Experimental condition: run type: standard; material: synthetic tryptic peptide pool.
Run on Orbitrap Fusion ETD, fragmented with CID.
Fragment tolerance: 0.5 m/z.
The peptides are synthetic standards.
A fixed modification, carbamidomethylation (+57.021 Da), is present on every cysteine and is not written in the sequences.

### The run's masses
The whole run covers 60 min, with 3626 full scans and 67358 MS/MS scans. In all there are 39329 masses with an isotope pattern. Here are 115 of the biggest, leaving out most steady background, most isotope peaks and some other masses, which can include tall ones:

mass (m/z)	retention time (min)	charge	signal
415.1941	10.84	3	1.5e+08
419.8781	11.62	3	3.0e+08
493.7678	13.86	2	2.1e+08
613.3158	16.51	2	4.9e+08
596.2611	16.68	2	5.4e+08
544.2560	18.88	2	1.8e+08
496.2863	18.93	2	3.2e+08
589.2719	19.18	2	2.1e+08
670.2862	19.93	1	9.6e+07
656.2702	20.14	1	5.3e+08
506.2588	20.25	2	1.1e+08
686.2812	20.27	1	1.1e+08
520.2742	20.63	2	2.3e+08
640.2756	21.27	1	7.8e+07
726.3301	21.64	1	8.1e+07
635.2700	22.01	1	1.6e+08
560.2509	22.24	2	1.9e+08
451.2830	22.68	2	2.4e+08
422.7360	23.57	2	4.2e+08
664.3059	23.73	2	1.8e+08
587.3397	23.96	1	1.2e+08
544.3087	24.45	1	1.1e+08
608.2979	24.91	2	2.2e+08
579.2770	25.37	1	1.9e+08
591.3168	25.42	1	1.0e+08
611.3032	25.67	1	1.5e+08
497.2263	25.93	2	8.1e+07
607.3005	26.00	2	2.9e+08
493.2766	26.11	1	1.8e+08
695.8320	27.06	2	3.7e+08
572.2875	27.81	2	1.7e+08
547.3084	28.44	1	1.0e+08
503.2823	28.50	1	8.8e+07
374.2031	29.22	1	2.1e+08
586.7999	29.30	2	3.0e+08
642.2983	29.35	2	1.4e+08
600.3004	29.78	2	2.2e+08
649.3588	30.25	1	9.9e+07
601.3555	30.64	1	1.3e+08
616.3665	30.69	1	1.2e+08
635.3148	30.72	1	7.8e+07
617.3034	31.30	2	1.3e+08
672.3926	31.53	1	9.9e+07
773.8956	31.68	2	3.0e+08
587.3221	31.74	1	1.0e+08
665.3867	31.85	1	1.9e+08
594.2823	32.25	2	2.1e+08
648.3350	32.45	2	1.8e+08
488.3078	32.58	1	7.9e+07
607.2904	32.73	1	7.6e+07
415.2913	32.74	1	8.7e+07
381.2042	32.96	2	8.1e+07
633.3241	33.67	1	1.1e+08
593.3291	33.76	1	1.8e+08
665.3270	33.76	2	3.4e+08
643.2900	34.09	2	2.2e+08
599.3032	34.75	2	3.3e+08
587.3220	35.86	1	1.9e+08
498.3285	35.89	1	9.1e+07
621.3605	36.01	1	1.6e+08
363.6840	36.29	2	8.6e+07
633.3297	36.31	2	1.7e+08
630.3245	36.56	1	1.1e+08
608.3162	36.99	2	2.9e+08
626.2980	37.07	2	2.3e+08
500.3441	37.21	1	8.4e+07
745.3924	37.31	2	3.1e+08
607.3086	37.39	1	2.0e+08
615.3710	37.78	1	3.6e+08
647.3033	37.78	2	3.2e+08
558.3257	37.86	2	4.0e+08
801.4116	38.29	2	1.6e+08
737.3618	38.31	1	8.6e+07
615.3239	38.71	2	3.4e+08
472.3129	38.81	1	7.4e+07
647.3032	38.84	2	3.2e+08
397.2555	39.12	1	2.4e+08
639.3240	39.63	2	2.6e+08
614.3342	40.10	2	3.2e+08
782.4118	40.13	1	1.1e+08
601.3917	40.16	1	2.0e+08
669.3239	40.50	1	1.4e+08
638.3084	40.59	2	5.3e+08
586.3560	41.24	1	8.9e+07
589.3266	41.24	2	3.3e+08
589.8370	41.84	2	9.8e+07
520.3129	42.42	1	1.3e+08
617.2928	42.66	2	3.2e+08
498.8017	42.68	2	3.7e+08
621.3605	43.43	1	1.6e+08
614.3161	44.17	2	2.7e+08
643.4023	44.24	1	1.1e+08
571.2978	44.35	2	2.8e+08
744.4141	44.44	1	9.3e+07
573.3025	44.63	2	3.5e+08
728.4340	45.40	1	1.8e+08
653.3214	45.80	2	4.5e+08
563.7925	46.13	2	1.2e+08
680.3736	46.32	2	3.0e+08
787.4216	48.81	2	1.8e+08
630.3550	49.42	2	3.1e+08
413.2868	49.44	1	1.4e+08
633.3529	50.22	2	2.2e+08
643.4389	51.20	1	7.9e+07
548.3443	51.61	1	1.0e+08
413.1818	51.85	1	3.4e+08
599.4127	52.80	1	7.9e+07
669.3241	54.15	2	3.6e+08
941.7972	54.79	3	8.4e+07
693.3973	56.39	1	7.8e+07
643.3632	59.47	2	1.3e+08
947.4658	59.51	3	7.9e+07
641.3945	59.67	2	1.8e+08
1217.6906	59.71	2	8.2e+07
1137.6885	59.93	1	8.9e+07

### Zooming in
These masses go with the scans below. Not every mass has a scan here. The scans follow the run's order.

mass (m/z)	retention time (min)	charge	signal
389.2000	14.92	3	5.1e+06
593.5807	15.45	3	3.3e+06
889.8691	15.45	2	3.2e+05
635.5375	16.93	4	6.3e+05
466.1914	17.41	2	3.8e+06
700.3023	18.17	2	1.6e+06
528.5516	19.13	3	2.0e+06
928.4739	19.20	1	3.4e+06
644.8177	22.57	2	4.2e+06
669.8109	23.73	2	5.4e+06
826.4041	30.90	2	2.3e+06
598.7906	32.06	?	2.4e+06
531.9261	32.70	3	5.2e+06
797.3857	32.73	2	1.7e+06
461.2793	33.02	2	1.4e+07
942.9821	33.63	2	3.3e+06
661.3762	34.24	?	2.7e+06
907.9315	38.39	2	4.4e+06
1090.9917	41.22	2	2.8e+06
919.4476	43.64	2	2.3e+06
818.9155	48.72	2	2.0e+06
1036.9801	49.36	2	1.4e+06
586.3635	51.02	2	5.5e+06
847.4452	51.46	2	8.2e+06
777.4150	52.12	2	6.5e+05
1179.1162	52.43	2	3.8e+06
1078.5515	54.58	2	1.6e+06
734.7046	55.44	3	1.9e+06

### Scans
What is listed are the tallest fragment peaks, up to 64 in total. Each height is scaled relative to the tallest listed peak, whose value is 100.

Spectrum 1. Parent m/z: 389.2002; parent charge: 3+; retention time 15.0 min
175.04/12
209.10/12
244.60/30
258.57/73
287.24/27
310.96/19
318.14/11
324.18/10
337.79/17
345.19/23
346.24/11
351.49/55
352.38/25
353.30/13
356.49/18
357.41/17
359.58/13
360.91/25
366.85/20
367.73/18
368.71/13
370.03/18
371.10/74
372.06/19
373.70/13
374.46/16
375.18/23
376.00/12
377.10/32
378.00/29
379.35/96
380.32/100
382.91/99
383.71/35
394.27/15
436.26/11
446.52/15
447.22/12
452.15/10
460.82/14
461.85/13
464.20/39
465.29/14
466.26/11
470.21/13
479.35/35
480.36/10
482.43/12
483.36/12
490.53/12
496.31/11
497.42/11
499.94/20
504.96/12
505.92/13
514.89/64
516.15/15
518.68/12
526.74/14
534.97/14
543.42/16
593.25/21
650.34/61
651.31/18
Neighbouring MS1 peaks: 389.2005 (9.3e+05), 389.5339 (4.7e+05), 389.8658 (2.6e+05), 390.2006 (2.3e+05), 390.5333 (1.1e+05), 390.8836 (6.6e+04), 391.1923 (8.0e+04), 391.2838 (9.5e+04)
Peak labels:
- 175.04: y1
- 209.10: b2
- 258.57: b5++ or b8+++
- 287.24: b6++
- 351.49: b7++
- 379.35: b4
- 394.27: y7++
- 460.82: b9++
- 464.20: y4
- 465.29: y4 iso1
- 479.35: y9++
- 496.31: b10++
- 514.89: y10++
- 516.15: b5
- 593.25: y5
- 650.34: y6
- 651.31: y6 iso1
First choice: HAGIHGEAFAR [99%]

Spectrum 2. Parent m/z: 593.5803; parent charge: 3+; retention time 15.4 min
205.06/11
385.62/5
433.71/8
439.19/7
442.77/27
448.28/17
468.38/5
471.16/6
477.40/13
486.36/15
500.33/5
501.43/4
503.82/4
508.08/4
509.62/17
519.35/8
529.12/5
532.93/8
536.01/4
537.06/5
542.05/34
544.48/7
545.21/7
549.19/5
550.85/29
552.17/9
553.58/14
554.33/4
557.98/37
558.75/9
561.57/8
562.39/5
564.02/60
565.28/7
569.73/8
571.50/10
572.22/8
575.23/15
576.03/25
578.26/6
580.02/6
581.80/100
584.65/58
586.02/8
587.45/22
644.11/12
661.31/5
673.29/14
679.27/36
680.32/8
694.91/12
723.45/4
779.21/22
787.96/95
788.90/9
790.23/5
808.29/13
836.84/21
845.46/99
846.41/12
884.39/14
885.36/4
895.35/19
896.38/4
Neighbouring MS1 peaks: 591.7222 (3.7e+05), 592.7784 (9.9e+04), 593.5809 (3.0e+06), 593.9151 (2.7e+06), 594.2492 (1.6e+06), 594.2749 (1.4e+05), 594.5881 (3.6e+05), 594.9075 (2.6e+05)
Peak labels:
- 205.06: y2
- 433.71: b8-H2O++
- 439.19: y8-H2O++
- 442.77: b8++
- 448.28: y8++
- 471.16: b4
- 477.40: b9-H2O++
- 486.36: b9++
- 519.35: y5
- 550.85: b10++
- 553.58: y10++
- 564.02: b15+++
- 661.31: y6-H2O
- 673.29: b6
- 679.27: y6
- 680.32: y6 iso1
- 694.91: b12++
- 723.45: b13++
- 787.96: b14++
- 790.23: y7-H2O
- 808.29: y7
- 845.46: b15++
- 884.39: b8
- 885.36: b8 iso1
- 895.35: y8
- 896.38: y8 iso1
First choice: FSHVDSPNSECKGEDA [99%]

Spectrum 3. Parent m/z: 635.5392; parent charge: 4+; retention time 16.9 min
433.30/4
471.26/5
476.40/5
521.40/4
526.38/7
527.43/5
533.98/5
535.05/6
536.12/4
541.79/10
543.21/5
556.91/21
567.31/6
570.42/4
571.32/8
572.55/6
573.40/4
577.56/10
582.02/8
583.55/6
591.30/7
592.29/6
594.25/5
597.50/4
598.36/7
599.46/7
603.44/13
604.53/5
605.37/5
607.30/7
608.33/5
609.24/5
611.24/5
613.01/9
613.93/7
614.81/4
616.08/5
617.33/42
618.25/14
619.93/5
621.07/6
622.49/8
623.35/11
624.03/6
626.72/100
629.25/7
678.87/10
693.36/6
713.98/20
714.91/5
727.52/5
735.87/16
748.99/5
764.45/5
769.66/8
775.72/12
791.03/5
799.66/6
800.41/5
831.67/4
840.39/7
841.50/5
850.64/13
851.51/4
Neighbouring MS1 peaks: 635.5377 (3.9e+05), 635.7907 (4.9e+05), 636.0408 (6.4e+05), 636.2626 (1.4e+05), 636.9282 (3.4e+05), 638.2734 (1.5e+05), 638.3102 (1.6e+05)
Peak labels:
- 594.25: b6
- 678.87: y12++
- 693.36: b7
- 735.87: y13++
- 775.72: y21+++
- 840.39: b8
- 850.64: y15++
First choice: TIGHGQVFTQNSSYSHHENTHTG [90%]

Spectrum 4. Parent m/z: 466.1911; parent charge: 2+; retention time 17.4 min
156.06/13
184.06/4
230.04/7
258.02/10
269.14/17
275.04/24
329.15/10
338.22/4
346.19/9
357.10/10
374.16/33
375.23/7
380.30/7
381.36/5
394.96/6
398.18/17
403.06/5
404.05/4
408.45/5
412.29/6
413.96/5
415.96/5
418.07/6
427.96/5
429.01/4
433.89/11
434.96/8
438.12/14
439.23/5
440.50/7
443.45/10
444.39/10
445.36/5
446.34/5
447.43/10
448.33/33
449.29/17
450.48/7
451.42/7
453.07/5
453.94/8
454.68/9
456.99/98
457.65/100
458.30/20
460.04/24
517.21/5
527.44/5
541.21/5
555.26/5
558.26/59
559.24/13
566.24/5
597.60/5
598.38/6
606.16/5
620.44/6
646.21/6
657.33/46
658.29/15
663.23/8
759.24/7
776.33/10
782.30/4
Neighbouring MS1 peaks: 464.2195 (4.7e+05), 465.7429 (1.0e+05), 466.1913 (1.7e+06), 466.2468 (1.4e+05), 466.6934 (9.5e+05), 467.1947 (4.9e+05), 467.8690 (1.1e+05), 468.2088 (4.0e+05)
Peak labels:
- 156.06: y1
- 258.02: b2-NH3
- 269.14: y2
- 275.04: b2
- 329.15: y5++
- 346.19: a3
- 357.10: b3-NH3
- 374.16: b3
- 375.23: b3 iso1
- 398.18: y3
- 457.65: parent-H2O++
- 517.21: b4-NH3
- 558.26: y4
- 559.24: y4 iso1
- 646.21: b5-NH3
- 657.33: y5
- 658.29: y5 iso1
- 663.23: b5
- 759.24: b6-NH3
- 776.33: b6
First choice: CNVCELH [99%]

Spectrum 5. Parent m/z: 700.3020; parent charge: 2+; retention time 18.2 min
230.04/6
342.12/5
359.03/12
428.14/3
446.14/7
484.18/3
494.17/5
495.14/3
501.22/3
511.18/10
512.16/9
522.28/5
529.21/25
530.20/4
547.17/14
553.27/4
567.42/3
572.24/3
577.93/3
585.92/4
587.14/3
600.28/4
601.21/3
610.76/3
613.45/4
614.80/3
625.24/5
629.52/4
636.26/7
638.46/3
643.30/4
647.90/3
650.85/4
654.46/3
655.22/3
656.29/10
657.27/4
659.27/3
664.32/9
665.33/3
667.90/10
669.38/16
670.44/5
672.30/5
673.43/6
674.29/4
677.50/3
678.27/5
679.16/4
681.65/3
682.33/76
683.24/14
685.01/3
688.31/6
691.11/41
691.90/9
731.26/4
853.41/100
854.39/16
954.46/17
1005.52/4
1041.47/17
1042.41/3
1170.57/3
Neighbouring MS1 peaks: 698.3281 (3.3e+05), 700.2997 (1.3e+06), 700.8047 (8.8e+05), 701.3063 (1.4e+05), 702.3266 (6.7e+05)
Peak labels:
- 230.04: b2
- 359.03: b3
- 428.14: b4-H2O
- 446.14: b4
- 529.21: b5-H2O
- 547.17: b5
- 572.24: y5
- 643.30: y12++
- 669.38: y6
- 670.44: y6 iso1
- 691.11: parent-H2O++
- 731.26: b7
- 853.41: y8
- 854.39: y8 iso1
- 954.46: y9
- 1041.47: y10
- 1042.41: y10 iso1
- 1170.57: y11
First choice: NDESTPSPTEVHS [99%]

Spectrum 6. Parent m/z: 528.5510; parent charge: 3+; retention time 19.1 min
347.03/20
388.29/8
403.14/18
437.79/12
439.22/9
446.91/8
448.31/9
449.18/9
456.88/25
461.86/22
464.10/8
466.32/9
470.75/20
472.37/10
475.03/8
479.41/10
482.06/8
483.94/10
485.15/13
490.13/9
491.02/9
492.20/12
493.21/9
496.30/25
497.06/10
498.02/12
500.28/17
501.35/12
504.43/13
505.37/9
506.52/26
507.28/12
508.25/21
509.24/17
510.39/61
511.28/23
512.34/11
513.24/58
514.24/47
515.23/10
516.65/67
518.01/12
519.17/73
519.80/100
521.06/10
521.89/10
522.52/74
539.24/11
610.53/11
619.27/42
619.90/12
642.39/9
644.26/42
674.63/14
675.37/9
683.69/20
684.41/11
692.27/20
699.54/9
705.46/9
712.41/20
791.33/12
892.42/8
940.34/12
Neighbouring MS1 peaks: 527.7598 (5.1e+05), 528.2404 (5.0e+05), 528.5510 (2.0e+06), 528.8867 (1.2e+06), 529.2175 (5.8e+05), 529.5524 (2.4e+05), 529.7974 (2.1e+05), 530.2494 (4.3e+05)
Peak labels:
- 388.29: b7-H2O++
- 403.14: y3
- 446.91: y7++
- 470.75: b8++
- 522.52: parent-H2O+++
- 539.24: y9++
- 619.27: y10++
- 644.26: y5
- 683.69: y11++
- 692.27: b6
- 712.41: y12++
- 791.33: y6
- 892.42: y7
- 940.34: b8
First choice: CGECGKTFIQCSH [99%]

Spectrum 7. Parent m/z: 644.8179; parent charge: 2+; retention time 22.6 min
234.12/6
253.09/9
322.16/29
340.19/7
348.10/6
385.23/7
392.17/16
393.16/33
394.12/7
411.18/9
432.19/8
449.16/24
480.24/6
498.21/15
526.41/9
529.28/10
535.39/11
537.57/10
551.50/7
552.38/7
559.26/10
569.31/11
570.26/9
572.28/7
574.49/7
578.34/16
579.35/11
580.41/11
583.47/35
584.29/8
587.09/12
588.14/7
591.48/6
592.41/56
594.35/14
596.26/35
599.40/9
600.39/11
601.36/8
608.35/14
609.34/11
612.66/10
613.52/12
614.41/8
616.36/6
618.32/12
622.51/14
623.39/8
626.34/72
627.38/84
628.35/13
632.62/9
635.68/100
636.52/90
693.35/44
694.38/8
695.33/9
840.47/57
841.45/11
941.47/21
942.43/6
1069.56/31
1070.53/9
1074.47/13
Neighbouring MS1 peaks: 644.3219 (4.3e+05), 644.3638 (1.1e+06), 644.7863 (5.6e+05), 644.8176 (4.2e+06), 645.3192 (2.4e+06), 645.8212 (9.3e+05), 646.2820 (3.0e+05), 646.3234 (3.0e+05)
Peak labels:
- 348.10: y3
- 432.19: y4-NH3
- 449.16: y4
- 535.39: b10++
- 592.41: b11++
- 594.35: b6 or y11++
- 596.26: y5
- 635.68: parent-H2O++
- 693.35: b7
- 694.38: b7 iso1
- 695.33: y6
- 840.47: b8
- 841.45: b8 iso1
- 941.47: b9
- 942.43: b9 iso1
- 1069.56: b10
- 1070.53: b10 iso1
- 1074.47: y10
First choice: TIGHGQVFTQNS [99%]

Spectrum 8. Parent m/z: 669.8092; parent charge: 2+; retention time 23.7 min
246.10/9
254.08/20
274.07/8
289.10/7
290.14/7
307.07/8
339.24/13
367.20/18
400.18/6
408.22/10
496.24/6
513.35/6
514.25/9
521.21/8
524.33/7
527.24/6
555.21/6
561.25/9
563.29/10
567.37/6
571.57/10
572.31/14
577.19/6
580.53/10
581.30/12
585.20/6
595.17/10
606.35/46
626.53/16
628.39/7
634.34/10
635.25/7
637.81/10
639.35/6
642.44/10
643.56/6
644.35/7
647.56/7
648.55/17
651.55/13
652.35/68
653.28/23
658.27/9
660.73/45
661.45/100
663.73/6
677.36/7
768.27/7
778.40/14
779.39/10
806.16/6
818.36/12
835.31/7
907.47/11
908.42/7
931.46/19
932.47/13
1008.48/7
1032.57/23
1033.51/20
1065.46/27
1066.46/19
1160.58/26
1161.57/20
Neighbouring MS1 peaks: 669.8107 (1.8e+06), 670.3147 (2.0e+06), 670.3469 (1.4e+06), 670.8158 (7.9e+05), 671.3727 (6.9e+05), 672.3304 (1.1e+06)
Peak labels:
- 246.10: a2
- 274.07: b2
- 289.10: y2-H2O
- 307.07: y2
- 339.24: y5++
- 408.22: y3
- 521.21: y4
- 524.33: y9-H2O++
- 561.25: b5
- 634.34: a6
- 644.35: b6-H2O
- 660.73: parent-H2O++
- 677.36: y5
- 778.40: y6
- 818.36: b7
- 907.47: y7
- 908.42: y7 iso1
- 931.46: b8
- 932.47: b8 iso1
- 1008.48: y8
- 1032.57: b9
- 1065.46: y9
- 1066.46: y9 iso1
- 1160.58: b10
First choice: CLGTETRLTQC [99%]

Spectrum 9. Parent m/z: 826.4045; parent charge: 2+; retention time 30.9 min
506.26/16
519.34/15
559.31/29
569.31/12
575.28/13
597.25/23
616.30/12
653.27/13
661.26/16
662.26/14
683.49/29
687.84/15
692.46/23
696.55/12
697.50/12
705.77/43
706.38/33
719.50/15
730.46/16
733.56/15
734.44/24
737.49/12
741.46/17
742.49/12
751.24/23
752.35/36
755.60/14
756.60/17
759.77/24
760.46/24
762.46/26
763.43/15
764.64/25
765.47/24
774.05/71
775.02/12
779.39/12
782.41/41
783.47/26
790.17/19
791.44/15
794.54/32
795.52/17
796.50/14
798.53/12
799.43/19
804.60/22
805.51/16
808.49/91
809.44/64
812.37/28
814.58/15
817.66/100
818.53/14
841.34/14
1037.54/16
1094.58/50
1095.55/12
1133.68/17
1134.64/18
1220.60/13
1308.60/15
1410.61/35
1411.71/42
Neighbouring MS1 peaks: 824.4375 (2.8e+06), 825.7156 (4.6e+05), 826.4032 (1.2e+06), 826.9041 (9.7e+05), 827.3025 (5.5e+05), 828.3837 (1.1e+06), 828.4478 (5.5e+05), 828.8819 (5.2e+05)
Peak labels:
- 519.34: y4
- 575.28: b5
- 705.77: y13++
- 719.50: y6
- 741.46: b7-H2O
- 774.05: b14++
- 817.66: parent-H2O++
- 1133.68: b11
- 1220.60: b12
- 1410.61: y13
First choice: LQPVHSPSSSLSYYS [99%]

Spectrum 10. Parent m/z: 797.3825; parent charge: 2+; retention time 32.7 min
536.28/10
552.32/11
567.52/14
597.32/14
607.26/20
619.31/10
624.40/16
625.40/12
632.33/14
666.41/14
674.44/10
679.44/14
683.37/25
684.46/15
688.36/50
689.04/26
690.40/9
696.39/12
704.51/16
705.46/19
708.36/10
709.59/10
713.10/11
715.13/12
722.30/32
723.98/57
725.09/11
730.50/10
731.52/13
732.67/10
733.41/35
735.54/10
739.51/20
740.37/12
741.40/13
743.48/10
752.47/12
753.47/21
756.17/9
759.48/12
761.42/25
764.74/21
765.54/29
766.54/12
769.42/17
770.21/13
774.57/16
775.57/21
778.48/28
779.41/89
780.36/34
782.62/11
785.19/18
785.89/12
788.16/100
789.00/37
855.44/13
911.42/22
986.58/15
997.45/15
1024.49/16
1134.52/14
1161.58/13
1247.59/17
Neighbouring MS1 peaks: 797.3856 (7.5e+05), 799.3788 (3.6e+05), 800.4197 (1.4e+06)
Peak labels:
- 552.32: b5-H2O
- 597.32: y5
- 683.37: b6
- 688.36: b13++
- 705.46: y13++
- 722.30: y7-NH3 or b7-H2O
- 723.98: b14++
- 739.51: y7
- 788.16: parent-H2O++
- 855.44: b8
- 911.42: y9
- 997.45: b10
- 1024.49: y10
- 1134.52: b11
- 1161.58: y11
- 1247.59: b12
First choice: SPTFHLGDAAHLQAE [99%]

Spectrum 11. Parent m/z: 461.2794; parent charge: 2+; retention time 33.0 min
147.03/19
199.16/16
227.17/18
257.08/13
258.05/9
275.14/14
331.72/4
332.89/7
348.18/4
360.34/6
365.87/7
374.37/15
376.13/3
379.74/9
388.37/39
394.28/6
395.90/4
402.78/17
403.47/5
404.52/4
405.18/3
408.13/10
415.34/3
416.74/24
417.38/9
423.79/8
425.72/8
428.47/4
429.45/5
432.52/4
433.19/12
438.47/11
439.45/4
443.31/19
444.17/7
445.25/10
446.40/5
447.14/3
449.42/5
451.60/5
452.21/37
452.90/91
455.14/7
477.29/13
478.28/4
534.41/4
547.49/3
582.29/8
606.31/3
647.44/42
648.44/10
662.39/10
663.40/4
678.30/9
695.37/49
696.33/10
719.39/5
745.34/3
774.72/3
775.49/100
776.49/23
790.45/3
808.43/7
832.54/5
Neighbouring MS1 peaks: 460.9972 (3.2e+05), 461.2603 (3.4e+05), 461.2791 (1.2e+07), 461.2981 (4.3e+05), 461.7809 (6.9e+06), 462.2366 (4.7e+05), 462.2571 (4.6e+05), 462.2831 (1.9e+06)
Peak labels:
- 147.03: y2
- 199.16: a2
- 227.17: b2
- 257.08: y3-H2O
- 275.14: y3
- 348.18: y7++
- 388.37: y4
- 416.74: b8++
- 445.25: y5
- 452.21: parent-H2O++
- 477.29: b4
- 478.28: b4 iso1
- 534.41: b5
- 582.29: y6
- 647.44: b6
- 648.44: b6 iso1
- 695.37: y7
- 696.33: y7 iso1
- 775.49: b7
- 776.49: b7 iso1
- 790.45: y8-H2O
- 808.43: y8
- 832.54: b8
First choice: ILIHGLQGA [99%]

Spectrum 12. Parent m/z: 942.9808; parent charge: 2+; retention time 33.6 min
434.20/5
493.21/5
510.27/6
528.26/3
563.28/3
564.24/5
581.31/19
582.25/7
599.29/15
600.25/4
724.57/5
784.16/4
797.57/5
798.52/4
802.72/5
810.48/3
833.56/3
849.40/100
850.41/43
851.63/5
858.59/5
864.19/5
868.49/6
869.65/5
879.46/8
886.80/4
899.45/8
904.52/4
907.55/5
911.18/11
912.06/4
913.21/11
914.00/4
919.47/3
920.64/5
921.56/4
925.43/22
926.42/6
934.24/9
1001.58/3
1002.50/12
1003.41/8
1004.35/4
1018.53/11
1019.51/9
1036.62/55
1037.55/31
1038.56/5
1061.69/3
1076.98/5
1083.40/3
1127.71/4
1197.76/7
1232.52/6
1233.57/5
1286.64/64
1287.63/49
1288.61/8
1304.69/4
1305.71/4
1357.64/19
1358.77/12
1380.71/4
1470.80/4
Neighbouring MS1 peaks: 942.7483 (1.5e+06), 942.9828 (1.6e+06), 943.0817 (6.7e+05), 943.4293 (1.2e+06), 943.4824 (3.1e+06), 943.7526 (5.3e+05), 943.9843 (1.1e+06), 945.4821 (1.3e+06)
Peak labels:
- 510.27: b6-H2O
- 528.26: b6
- 563.28: y6-H2O
- 564.24: y6-NH3
- 581.31: y6 or b7-H2O
- 599.29: b7
- 600.25: b7 iso1
- 849.40: y9
- 850.41: y9 iso1
- 907.55: y19++
- 919.47: b10-H2O
- 934.24: parent-H2O++
- 1018.53: b11-H2O
- 1036.62: b11
- 1037.55: b11 iso1
- 1061.69: y11
- 1286.64: y13
- 1287.63: y13 iso1
- 1304.69: b14
- 1305.71: b14 iso1
- 1357.64: y14
- 1358.77: y14 iso1
- 1470.80: y15
First choice: ASQGALAPQLVPGNPAGHAE [99%]

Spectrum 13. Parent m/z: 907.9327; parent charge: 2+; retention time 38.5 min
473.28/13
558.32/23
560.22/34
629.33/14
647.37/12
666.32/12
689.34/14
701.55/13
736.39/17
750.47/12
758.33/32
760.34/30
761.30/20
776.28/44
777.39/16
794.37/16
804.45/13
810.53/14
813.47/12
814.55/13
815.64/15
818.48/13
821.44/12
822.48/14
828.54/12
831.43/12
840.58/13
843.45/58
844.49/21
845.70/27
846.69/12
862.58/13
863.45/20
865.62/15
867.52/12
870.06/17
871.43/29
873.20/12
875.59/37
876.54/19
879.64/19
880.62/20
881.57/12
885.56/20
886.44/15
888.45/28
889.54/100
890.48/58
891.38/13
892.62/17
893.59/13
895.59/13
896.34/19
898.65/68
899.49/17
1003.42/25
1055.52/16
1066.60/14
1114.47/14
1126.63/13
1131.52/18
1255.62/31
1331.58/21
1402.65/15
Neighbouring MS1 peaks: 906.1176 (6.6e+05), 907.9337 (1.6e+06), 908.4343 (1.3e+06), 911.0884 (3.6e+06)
Peak labels:
- 473.28: y4
- 560.22: y5
- 666.32: b7-H2O or y13++
- 689.34: y6
- 758.33: y15++
- 760.34: y7
- 794.37: b8-H2O
- 831.43: y8
- 879.64: y17++
- 888.45: y9
- 898.65: parent-H2O++
- 1003.42: y10
- 1055.52: b11
- 1114.47: y11-NH3
- 1126.63: b12
- 1131.52: y11
- 1255.62: b13
- 1331.58: y13
- 1402.65: y14
First choice: GEILASLQDGAAESPYGH [99%]

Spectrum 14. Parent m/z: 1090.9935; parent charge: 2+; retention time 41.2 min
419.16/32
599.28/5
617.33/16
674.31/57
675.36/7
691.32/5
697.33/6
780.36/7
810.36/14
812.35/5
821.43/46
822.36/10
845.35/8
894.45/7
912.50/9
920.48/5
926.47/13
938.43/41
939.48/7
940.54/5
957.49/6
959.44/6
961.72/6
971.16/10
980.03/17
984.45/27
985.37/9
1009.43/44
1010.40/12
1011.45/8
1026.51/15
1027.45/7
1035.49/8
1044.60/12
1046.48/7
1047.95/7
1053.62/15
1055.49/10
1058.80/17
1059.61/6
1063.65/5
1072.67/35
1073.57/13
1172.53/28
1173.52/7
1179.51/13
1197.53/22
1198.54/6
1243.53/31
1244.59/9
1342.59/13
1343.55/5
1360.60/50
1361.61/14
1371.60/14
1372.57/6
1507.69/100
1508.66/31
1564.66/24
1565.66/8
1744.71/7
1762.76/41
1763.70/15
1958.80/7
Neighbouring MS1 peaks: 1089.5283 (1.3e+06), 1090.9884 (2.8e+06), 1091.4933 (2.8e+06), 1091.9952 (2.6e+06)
Peak labels:
- 419.16: y4
- 617.33: y6
- 674.31: y7
- 675.36: y7 iso1
- 697.33: b6
- 810.36: b7
- 821.43: y8
- 822.36: y8 iso1
- 920.48: b8-H2O
- 938.43: b8
- 939.48: b8 iso1
- 980.03: b18++
- 984.45: y9
- 985.37: y9 iso1
- 1009.43: b9
- 1010.40: b9 iso1
- 1044.60: b19-H2O++
- 1053.62: b19++
- 1172.53: y11
- 1173.52: y11 iso1
- 1179.51: b11-H2O
- 1197.53: b11
- 1198.54: b11 iso1
- 1243.53: y12
- 1244.59: y12 iso1
- 1342.59: b12-H2O
- 1360.60: b12
- 1361.61: b12 iso1
- 1371.60: y13
- 1372.57: y13 iso1
- 1507.69: b13
- 1508.66: b13 iso1
- 1564.66: b14
- 1565.66: b14 iso1
- 1744.71: b16-H2O
- 1762.76: b16
- 1763.70: b16 iso1
- 1958.80: b18
First choice: HESLDDLQASTYFGPTPVM[+15.9949]G [99%]

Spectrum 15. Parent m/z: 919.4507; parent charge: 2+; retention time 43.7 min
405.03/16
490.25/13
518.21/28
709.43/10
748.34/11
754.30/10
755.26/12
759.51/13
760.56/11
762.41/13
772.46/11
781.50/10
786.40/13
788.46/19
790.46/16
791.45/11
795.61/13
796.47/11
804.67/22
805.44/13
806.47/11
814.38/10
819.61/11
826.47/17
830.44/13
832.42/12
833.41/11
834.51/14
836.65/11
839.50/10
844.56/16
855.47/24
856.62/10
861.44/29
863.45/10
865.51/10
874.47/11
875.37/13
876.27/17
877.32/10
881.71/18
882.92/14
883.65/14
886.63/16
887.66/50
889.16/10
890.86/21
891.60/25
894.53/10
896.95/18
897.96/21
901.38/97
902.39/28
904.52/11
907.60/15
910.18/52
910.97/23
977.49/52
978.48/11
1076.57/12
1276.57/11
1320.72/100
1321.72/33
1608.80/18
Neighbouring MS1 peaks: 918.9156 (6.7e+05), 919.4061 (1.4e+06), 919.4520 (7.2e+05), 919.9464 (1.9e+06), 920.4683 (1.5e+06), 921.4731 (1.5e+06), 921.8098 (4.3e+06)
Peak labels:
- 405.03: b3
- 490.25: a4
- 518.21: b4
- 762.41: b6
- 781.50: y7
- 861.44: b7
- 863.45: y8-NH3
- 910.18: parent-H2O++
- 977.49: y9
- 978.48: y9 iso1
- 1076.57: y10
- 1320.72: y12
- 1321.72: y12 iso1
First choice: PCM[+15.9949]IPFVPVAYDTSPK [90%]

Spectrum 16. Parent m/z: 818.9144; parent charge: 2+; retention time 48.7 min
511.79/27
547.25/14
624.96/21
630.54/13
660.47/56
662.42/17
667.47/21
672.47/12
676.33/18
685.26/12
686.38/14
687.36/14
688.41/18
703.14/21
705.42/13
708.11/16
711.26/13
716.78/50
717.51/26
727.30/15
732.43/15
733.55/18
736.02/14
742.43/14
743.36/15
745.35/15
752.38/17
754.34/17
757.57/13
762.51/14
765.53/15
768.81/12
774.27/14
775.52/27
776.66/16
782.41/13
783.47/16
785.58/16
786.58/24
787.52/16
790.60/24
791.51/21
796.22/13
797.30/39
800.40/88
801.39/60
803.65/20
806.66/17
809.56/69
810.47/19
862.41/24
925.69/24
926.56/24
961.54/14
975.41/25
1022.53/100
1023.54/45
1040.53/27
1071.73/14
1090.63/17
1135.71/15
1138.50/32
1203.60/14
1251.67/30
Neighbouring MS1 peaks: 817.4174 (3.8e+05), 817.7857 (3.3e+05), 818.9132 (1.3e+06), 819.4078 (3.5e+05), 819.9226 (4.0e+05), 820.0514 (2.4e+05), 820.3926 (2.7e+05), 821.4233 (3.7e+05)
Peak labels:
- 547.25: y5
- 662.42: b6
- 676.33: y6
- 775.52: b7 or y13++
- 809.56: parent-H2O++
- 862.41: y7
- 961.54: b8
- 975.41: y8
- 1090.63: b9
- 1138.50: y9
- 1203.60: b10
- 1251.67: y10
First choice: SQAVLYIWELGDDK [99%]

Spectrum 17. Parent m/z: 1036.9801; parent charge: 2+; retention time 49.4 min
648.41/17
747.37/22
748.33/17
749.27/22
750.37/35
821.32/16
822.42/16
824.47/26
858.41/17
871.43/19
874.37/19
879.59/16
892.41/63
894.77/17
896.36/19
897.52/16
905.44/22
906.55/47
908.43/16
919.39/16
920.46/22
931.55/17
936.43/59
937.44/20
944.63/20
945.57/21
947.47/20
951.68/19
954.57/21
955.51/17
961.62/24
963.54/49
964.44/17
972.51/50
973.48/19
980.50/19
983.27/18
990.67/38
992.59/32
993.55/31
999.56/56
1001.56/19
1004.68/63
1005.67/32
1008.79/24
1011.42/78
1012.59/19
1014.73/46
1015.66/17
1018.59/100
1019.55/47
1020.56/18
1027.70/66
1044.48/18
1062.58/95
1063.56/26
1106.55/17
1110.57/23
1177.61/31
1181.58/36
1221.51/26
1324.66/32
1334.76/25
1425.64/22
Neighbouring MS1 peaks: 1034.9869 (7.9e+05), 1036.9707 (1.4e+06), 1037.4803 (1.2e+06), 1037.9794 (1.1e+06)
Peak labels:
- 648.41: y5
- 749.27: y6
- 874.37: b8-H2O
- 879.59: y15++
- 892.41: b8
- 896.36: y7
- 906.55: b16++
- 945.57: b9-H2O
- 963.54: b9
- 964.44: b9 iso1
- 972.51: y17++
- 999.56: b17++
- 1011.42: y8
- 1012.59: y8 iso1
- 1027.70: parent-H2O++
- 1044.48: b10-H2O
- 1062.58: b10
- 1063.56: b10 iso1
- 1110.57: y9
- 1177.61: b11
- 1181.58: y10
- 1324.66: b12
- 1425.64: b13
First choice: ESVSFKDVAVDFTQEEWG [99%]

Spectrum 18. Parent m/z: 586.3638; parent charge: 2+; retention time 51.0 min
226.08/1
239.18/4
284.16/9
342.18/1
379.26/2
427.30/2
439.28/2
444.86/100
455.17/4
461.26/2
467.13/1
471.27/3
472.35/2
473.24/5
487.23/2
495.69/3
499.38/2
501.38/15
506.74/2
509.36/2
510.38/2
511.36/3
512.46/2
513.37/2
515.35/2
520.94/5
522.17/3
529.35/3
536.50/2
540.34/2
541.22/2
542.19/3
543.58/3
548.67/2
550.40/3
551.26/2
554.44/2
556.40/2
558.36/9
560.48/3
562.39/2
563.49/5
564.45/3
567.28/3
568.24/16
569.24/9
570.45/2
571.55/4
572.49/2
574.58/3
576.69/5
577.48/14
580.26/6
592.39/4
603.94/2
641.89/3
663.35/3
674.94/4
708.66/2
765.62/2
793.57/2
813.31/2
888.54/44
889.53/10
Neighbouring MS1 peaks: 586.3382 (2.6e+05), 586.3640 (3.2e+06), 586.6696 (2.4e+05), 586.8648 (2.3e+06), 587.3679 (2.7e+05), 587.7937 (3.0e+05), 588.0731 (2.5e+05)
Peak labels:
- 284.16: b3
- 444.86: y8++
- 501.38: y9++
- 577.48: parent-H2O++
- 580.26: b6
- 592.39: y5
- 663.35: y6
- 888.54: y8
- 889.53: y8 iso1
First choice: GIIPQAPLHLL [99%]

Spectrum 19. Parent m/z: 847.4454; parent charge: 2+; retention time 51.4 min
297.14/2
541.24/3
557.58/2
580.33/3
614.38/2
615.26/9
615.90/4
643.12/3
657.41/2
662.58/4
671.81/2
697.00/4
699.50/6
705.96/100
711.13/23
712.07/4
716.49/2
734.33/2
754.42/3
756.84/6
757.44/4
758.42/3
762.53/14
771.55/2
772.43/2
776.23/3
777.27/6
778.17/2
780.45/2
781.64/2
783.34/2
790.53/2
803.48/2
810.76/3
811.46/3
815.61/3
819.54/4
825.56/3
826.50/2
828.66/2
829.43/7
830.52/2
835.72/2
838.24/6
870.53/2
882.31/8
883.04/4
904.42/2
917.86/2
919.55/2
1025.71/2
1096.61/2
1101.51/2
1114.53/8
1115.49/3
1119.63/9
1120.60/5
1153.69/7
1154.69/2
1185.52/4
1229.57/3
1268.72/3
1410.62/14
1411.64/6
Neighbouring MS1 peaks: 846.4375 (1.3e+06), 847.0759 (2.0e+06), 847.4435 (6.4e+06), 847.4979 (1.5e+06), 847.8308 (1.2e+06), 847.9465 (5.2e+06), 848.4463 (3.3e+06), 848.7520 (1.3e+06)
Against scan 18, the neutral mass is about 522.16 Da heavier. Shared peaks include that scan's b6. Shifted by that mass, divided by the ion's charge: scan 18's y5 to 1114.53 (y9 here), y6 to 1185.52 (y10 here), y8 to 1410.62 (y12 here), y8++ to 705.96 (y12++ here).
Peak labels:
- 297.14: y2
- 541.24: y4
- 580.33: b6
- 657.41: y11++
- 705.96: y12++
- 762.53: y13++ or a8
- 772.43: b8-H2O
- 790.53: b8
- 1114.53: y9
- 1115.49: y9 iso1
- 1153.69: b11
- 1154.69: b11 iso1
- 1185.52: y10
- 1268.72: b12
- 1410.62: y12
- 1411.64: y12 iso1
First choice: GIIPQAPLHLLDEDY [99%]

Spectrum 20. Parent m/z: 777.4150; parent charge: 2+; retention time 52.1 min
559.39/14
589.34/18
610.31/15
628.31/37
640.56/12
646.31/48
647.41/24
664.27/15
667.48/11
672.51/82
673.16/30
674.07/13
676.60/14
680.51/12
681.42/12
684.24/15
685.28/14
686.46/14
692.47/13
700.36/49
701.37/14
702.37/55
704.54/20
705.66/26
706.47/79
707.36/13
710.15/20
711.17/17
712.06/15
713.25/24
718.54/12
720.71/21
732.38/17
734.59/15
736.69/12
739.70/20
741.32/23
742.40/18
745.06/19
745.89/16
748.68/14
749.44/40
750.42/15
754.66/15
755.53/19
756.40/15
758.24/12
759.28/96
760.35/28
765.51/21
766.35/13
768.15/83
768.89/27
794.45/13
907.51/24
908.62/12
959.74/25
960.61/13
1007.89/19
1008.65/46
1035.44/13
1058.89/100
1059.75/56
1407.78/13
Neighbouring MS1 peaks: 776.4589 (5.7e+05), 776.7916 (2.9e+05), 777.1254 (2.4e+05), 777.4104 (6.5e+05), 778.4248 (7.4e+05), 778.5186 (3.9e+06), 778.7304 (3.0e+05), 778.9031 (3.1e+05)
Peak labels:
- 610.31: b5
- 664.27: b6-NH3
- 768.15: parent-H2O++
- 794.45: b7
- 907.51: b8
- 908.62: b8 iso1
- 1407.78: b12
First choice: QRDPLALIEELEQ [25%]

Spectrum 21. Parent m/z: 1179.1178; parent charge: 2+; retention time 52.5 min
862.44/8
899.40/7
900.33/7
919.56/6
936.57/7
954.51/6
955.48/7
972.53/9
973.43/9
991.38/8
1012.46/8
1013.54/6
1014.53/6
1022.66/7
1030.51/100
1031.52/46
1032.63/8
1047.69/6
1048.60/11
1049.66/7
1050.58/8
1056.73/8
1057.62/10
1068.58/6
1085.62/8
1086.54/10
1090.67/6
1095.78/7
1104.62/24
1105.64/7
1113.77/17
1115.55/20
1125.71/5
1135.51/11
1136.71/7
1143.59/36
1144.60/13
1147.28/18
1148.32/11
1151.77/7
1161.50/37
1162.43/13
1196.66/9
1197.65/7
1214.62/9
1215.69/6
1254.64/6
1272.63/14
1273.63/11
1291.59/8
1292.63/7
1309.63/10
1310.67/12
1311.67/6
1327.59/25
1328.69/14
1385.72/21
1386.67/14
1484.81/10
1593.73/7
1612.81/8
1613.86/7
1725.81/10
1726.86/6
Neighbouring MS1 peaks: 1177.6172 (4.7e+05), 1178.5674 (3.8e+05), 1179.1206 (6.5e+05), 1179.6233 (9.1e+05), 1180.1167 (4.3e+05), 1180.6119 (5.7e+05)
Peak labels:
- 954.51: b9-H2O
- 972.53: b9
- 1012.46: y10-H2O
- 1030.51: y10
- 1031.52: y10 iso1
- 1057.62: a10
- 1068.58: b10-NH3
- 1085.62: b10
- 1113.77: b21++
- 1125.71: y11-H2O
- 1143.59: y11
- 1144.60: y11 iso1
- 1196.66: b11-H2O
- 1214.62: b11
- 1215.69: b11 iso1
- 1254.64: y12-H2O
- 1272.63: y12
- 1273.63: y12 iso1
- 1309.63: b12-H2O
- 1310.67: b12-NH3
- 1311.67: b12-NH3 iso1
- 1327.59: b12
- 1328.69: b12 iso1
- 1385.72: y13
- 1386.67: y13 iso1
First choice: AVCQLSEALLELGEDAKLPSTL [90%] / LSTENSIQVLELPGTTHEYLL [5%]
Another sequence also explains some of the peaks.

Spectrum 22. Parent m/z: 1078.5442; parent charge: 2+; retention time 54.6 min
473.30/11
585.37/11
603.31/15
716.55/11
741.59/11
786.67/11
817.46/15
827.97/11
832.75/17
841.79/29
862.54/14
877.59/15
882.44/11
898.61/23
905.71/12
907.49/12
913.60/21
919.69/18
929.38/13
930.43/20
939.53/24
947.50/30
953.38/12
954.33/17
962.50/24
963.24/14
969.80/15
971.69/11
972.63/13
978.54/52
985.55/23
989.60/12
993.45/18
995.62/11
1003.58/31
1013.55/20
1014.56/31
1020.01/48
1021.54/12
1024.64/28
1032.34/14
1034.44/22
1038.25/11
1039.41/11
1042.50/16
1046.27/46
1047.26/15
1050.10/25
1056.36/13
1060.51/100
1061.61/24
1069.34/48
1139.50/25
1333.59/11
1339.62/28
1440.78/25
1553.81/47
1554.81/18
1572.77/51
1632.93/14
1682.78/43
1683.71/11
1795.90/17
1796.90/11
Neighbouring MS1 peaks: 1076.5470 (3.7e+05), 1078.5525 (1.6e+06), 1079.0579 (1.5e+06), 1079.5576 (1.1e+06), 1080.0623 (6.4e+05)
Peak labels:
- 585.37: y5-H2O
- 603.31: y5
- 817.46: y7
- 877.59: b8
- 898.61: b16++
- 930.43: y8
- 962.50: b17++
- 978.54: y17++
- 1020.01: b18++
- 1024.64: b9
- 1069.34: parent-H2O++
- 1139.50: b10
- 1339.62: b12
- 1440.78: b13
- 1553.81: b14
- 1554.81: b14 iso1
- 1682.78: b15
- 1683.71: b15 iso1
- 1795.90: b16
- 1796.90: b16 iso1
First choice: LSPNQSHLFDSLTLELQDV [99%]

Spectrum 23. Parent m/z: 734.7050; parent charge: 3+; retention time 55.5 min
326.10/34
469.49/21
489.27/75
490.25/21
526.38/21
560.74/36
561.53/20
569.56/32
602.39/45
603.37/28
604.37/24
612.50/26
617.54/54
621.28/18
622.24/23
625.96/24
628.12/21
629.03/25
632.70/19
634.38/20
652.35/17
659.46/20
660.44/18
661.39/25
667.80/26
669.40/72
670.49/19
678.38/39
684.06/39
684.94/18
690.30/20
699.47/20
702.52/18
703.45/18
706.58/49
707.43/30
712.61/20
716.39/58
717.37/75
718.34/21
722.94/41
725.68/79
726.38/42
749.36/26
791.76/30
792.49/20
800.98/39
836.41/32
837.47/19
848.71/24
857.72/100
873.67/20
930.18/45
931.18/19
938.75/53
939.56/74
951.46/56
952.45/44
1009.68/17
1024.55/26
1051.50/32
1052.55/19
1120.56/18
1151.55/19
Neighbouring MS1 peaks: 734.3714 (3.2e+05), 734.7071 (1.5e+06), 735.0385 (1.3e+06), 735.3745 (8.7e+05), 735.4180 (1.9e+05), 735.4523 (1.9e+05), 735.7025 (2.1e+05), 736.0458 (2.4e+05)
Peak labels:
- 326.10: y3
- 489.27: y4
- 490.25: y4 iso1
- 526.38: b11++
- 602.39: y5
- 622.24: b7
- 632.70: y11++
- 659.46: y12-H2O++
- 684.06: b14++
- 749.36: y6
- 800.98: b16++
- 836.41: y7
- 837.47: y7 iso1
- 857.72: b17++
- 951.46: y8
- 1009.68: y19++
- 1051.50: b11
- 1052.55: b11 iso1
- 1120.56: b12-H2O
- 1151.55: y10
First choice: ALGTAAHNMAISLDSFLYGLH [99%]

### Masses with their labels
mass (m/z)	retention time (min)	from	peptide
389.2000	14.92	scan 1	HAGIHGEAFAR
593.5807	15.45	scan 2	FSHVDSPNSECKGEDA
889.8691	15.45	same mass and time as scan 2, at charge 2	FSHVDSPNSECKGEDA
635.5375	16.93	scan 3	TIGHGQVFTQNSSYSHHENTHTG
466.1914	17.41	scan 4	CNVCELH
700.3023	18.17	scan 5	NDESTPSPTEVHS
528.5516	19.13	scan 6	CGECGKTFIQCSH
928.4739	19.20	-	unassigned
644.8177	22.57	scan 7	TIGHGQVFTQNS
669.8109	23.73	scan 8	CLGTETRLTQC
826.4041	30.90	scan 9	LQPVHSPSSSLSYYS
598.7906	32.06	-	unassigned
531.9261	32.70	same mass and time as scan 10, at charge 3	SPTFHLGDAAHLQAE
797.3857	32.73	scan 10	SPTFHLGDAAHLQAE
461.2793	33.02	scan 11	ILIHGLQGA
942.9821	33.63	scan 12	ASQGALAPQLVPGNPAGHAE
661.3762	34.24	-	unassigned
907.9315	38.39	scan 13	GEILASLQDGAAESPYGH
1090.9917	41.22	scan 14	HESLDDLQASTYFGPTPVM[+15.9949]G
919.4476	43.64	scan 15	PCM[+15.9949]IPFVPVAYDTSPK
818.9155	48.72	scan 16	SQAVLYIWELGDDK
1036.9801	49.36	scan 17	ESVSFKDVAVDFTQEEWG
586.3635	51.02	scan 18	GIIPQAPLHLL
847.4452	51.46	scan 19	GIIPQAPLHLLDEDY
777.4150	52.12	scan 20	QRDPLALIEELEQ (only a guess)
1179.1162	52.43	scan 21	AVCQLSEALLELGEDAKLPSTL
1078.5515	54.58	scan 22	LSPNQSHLFDSLTLELQDV
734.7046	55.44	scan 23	ALGTAAHNMAISLDSFLYGLH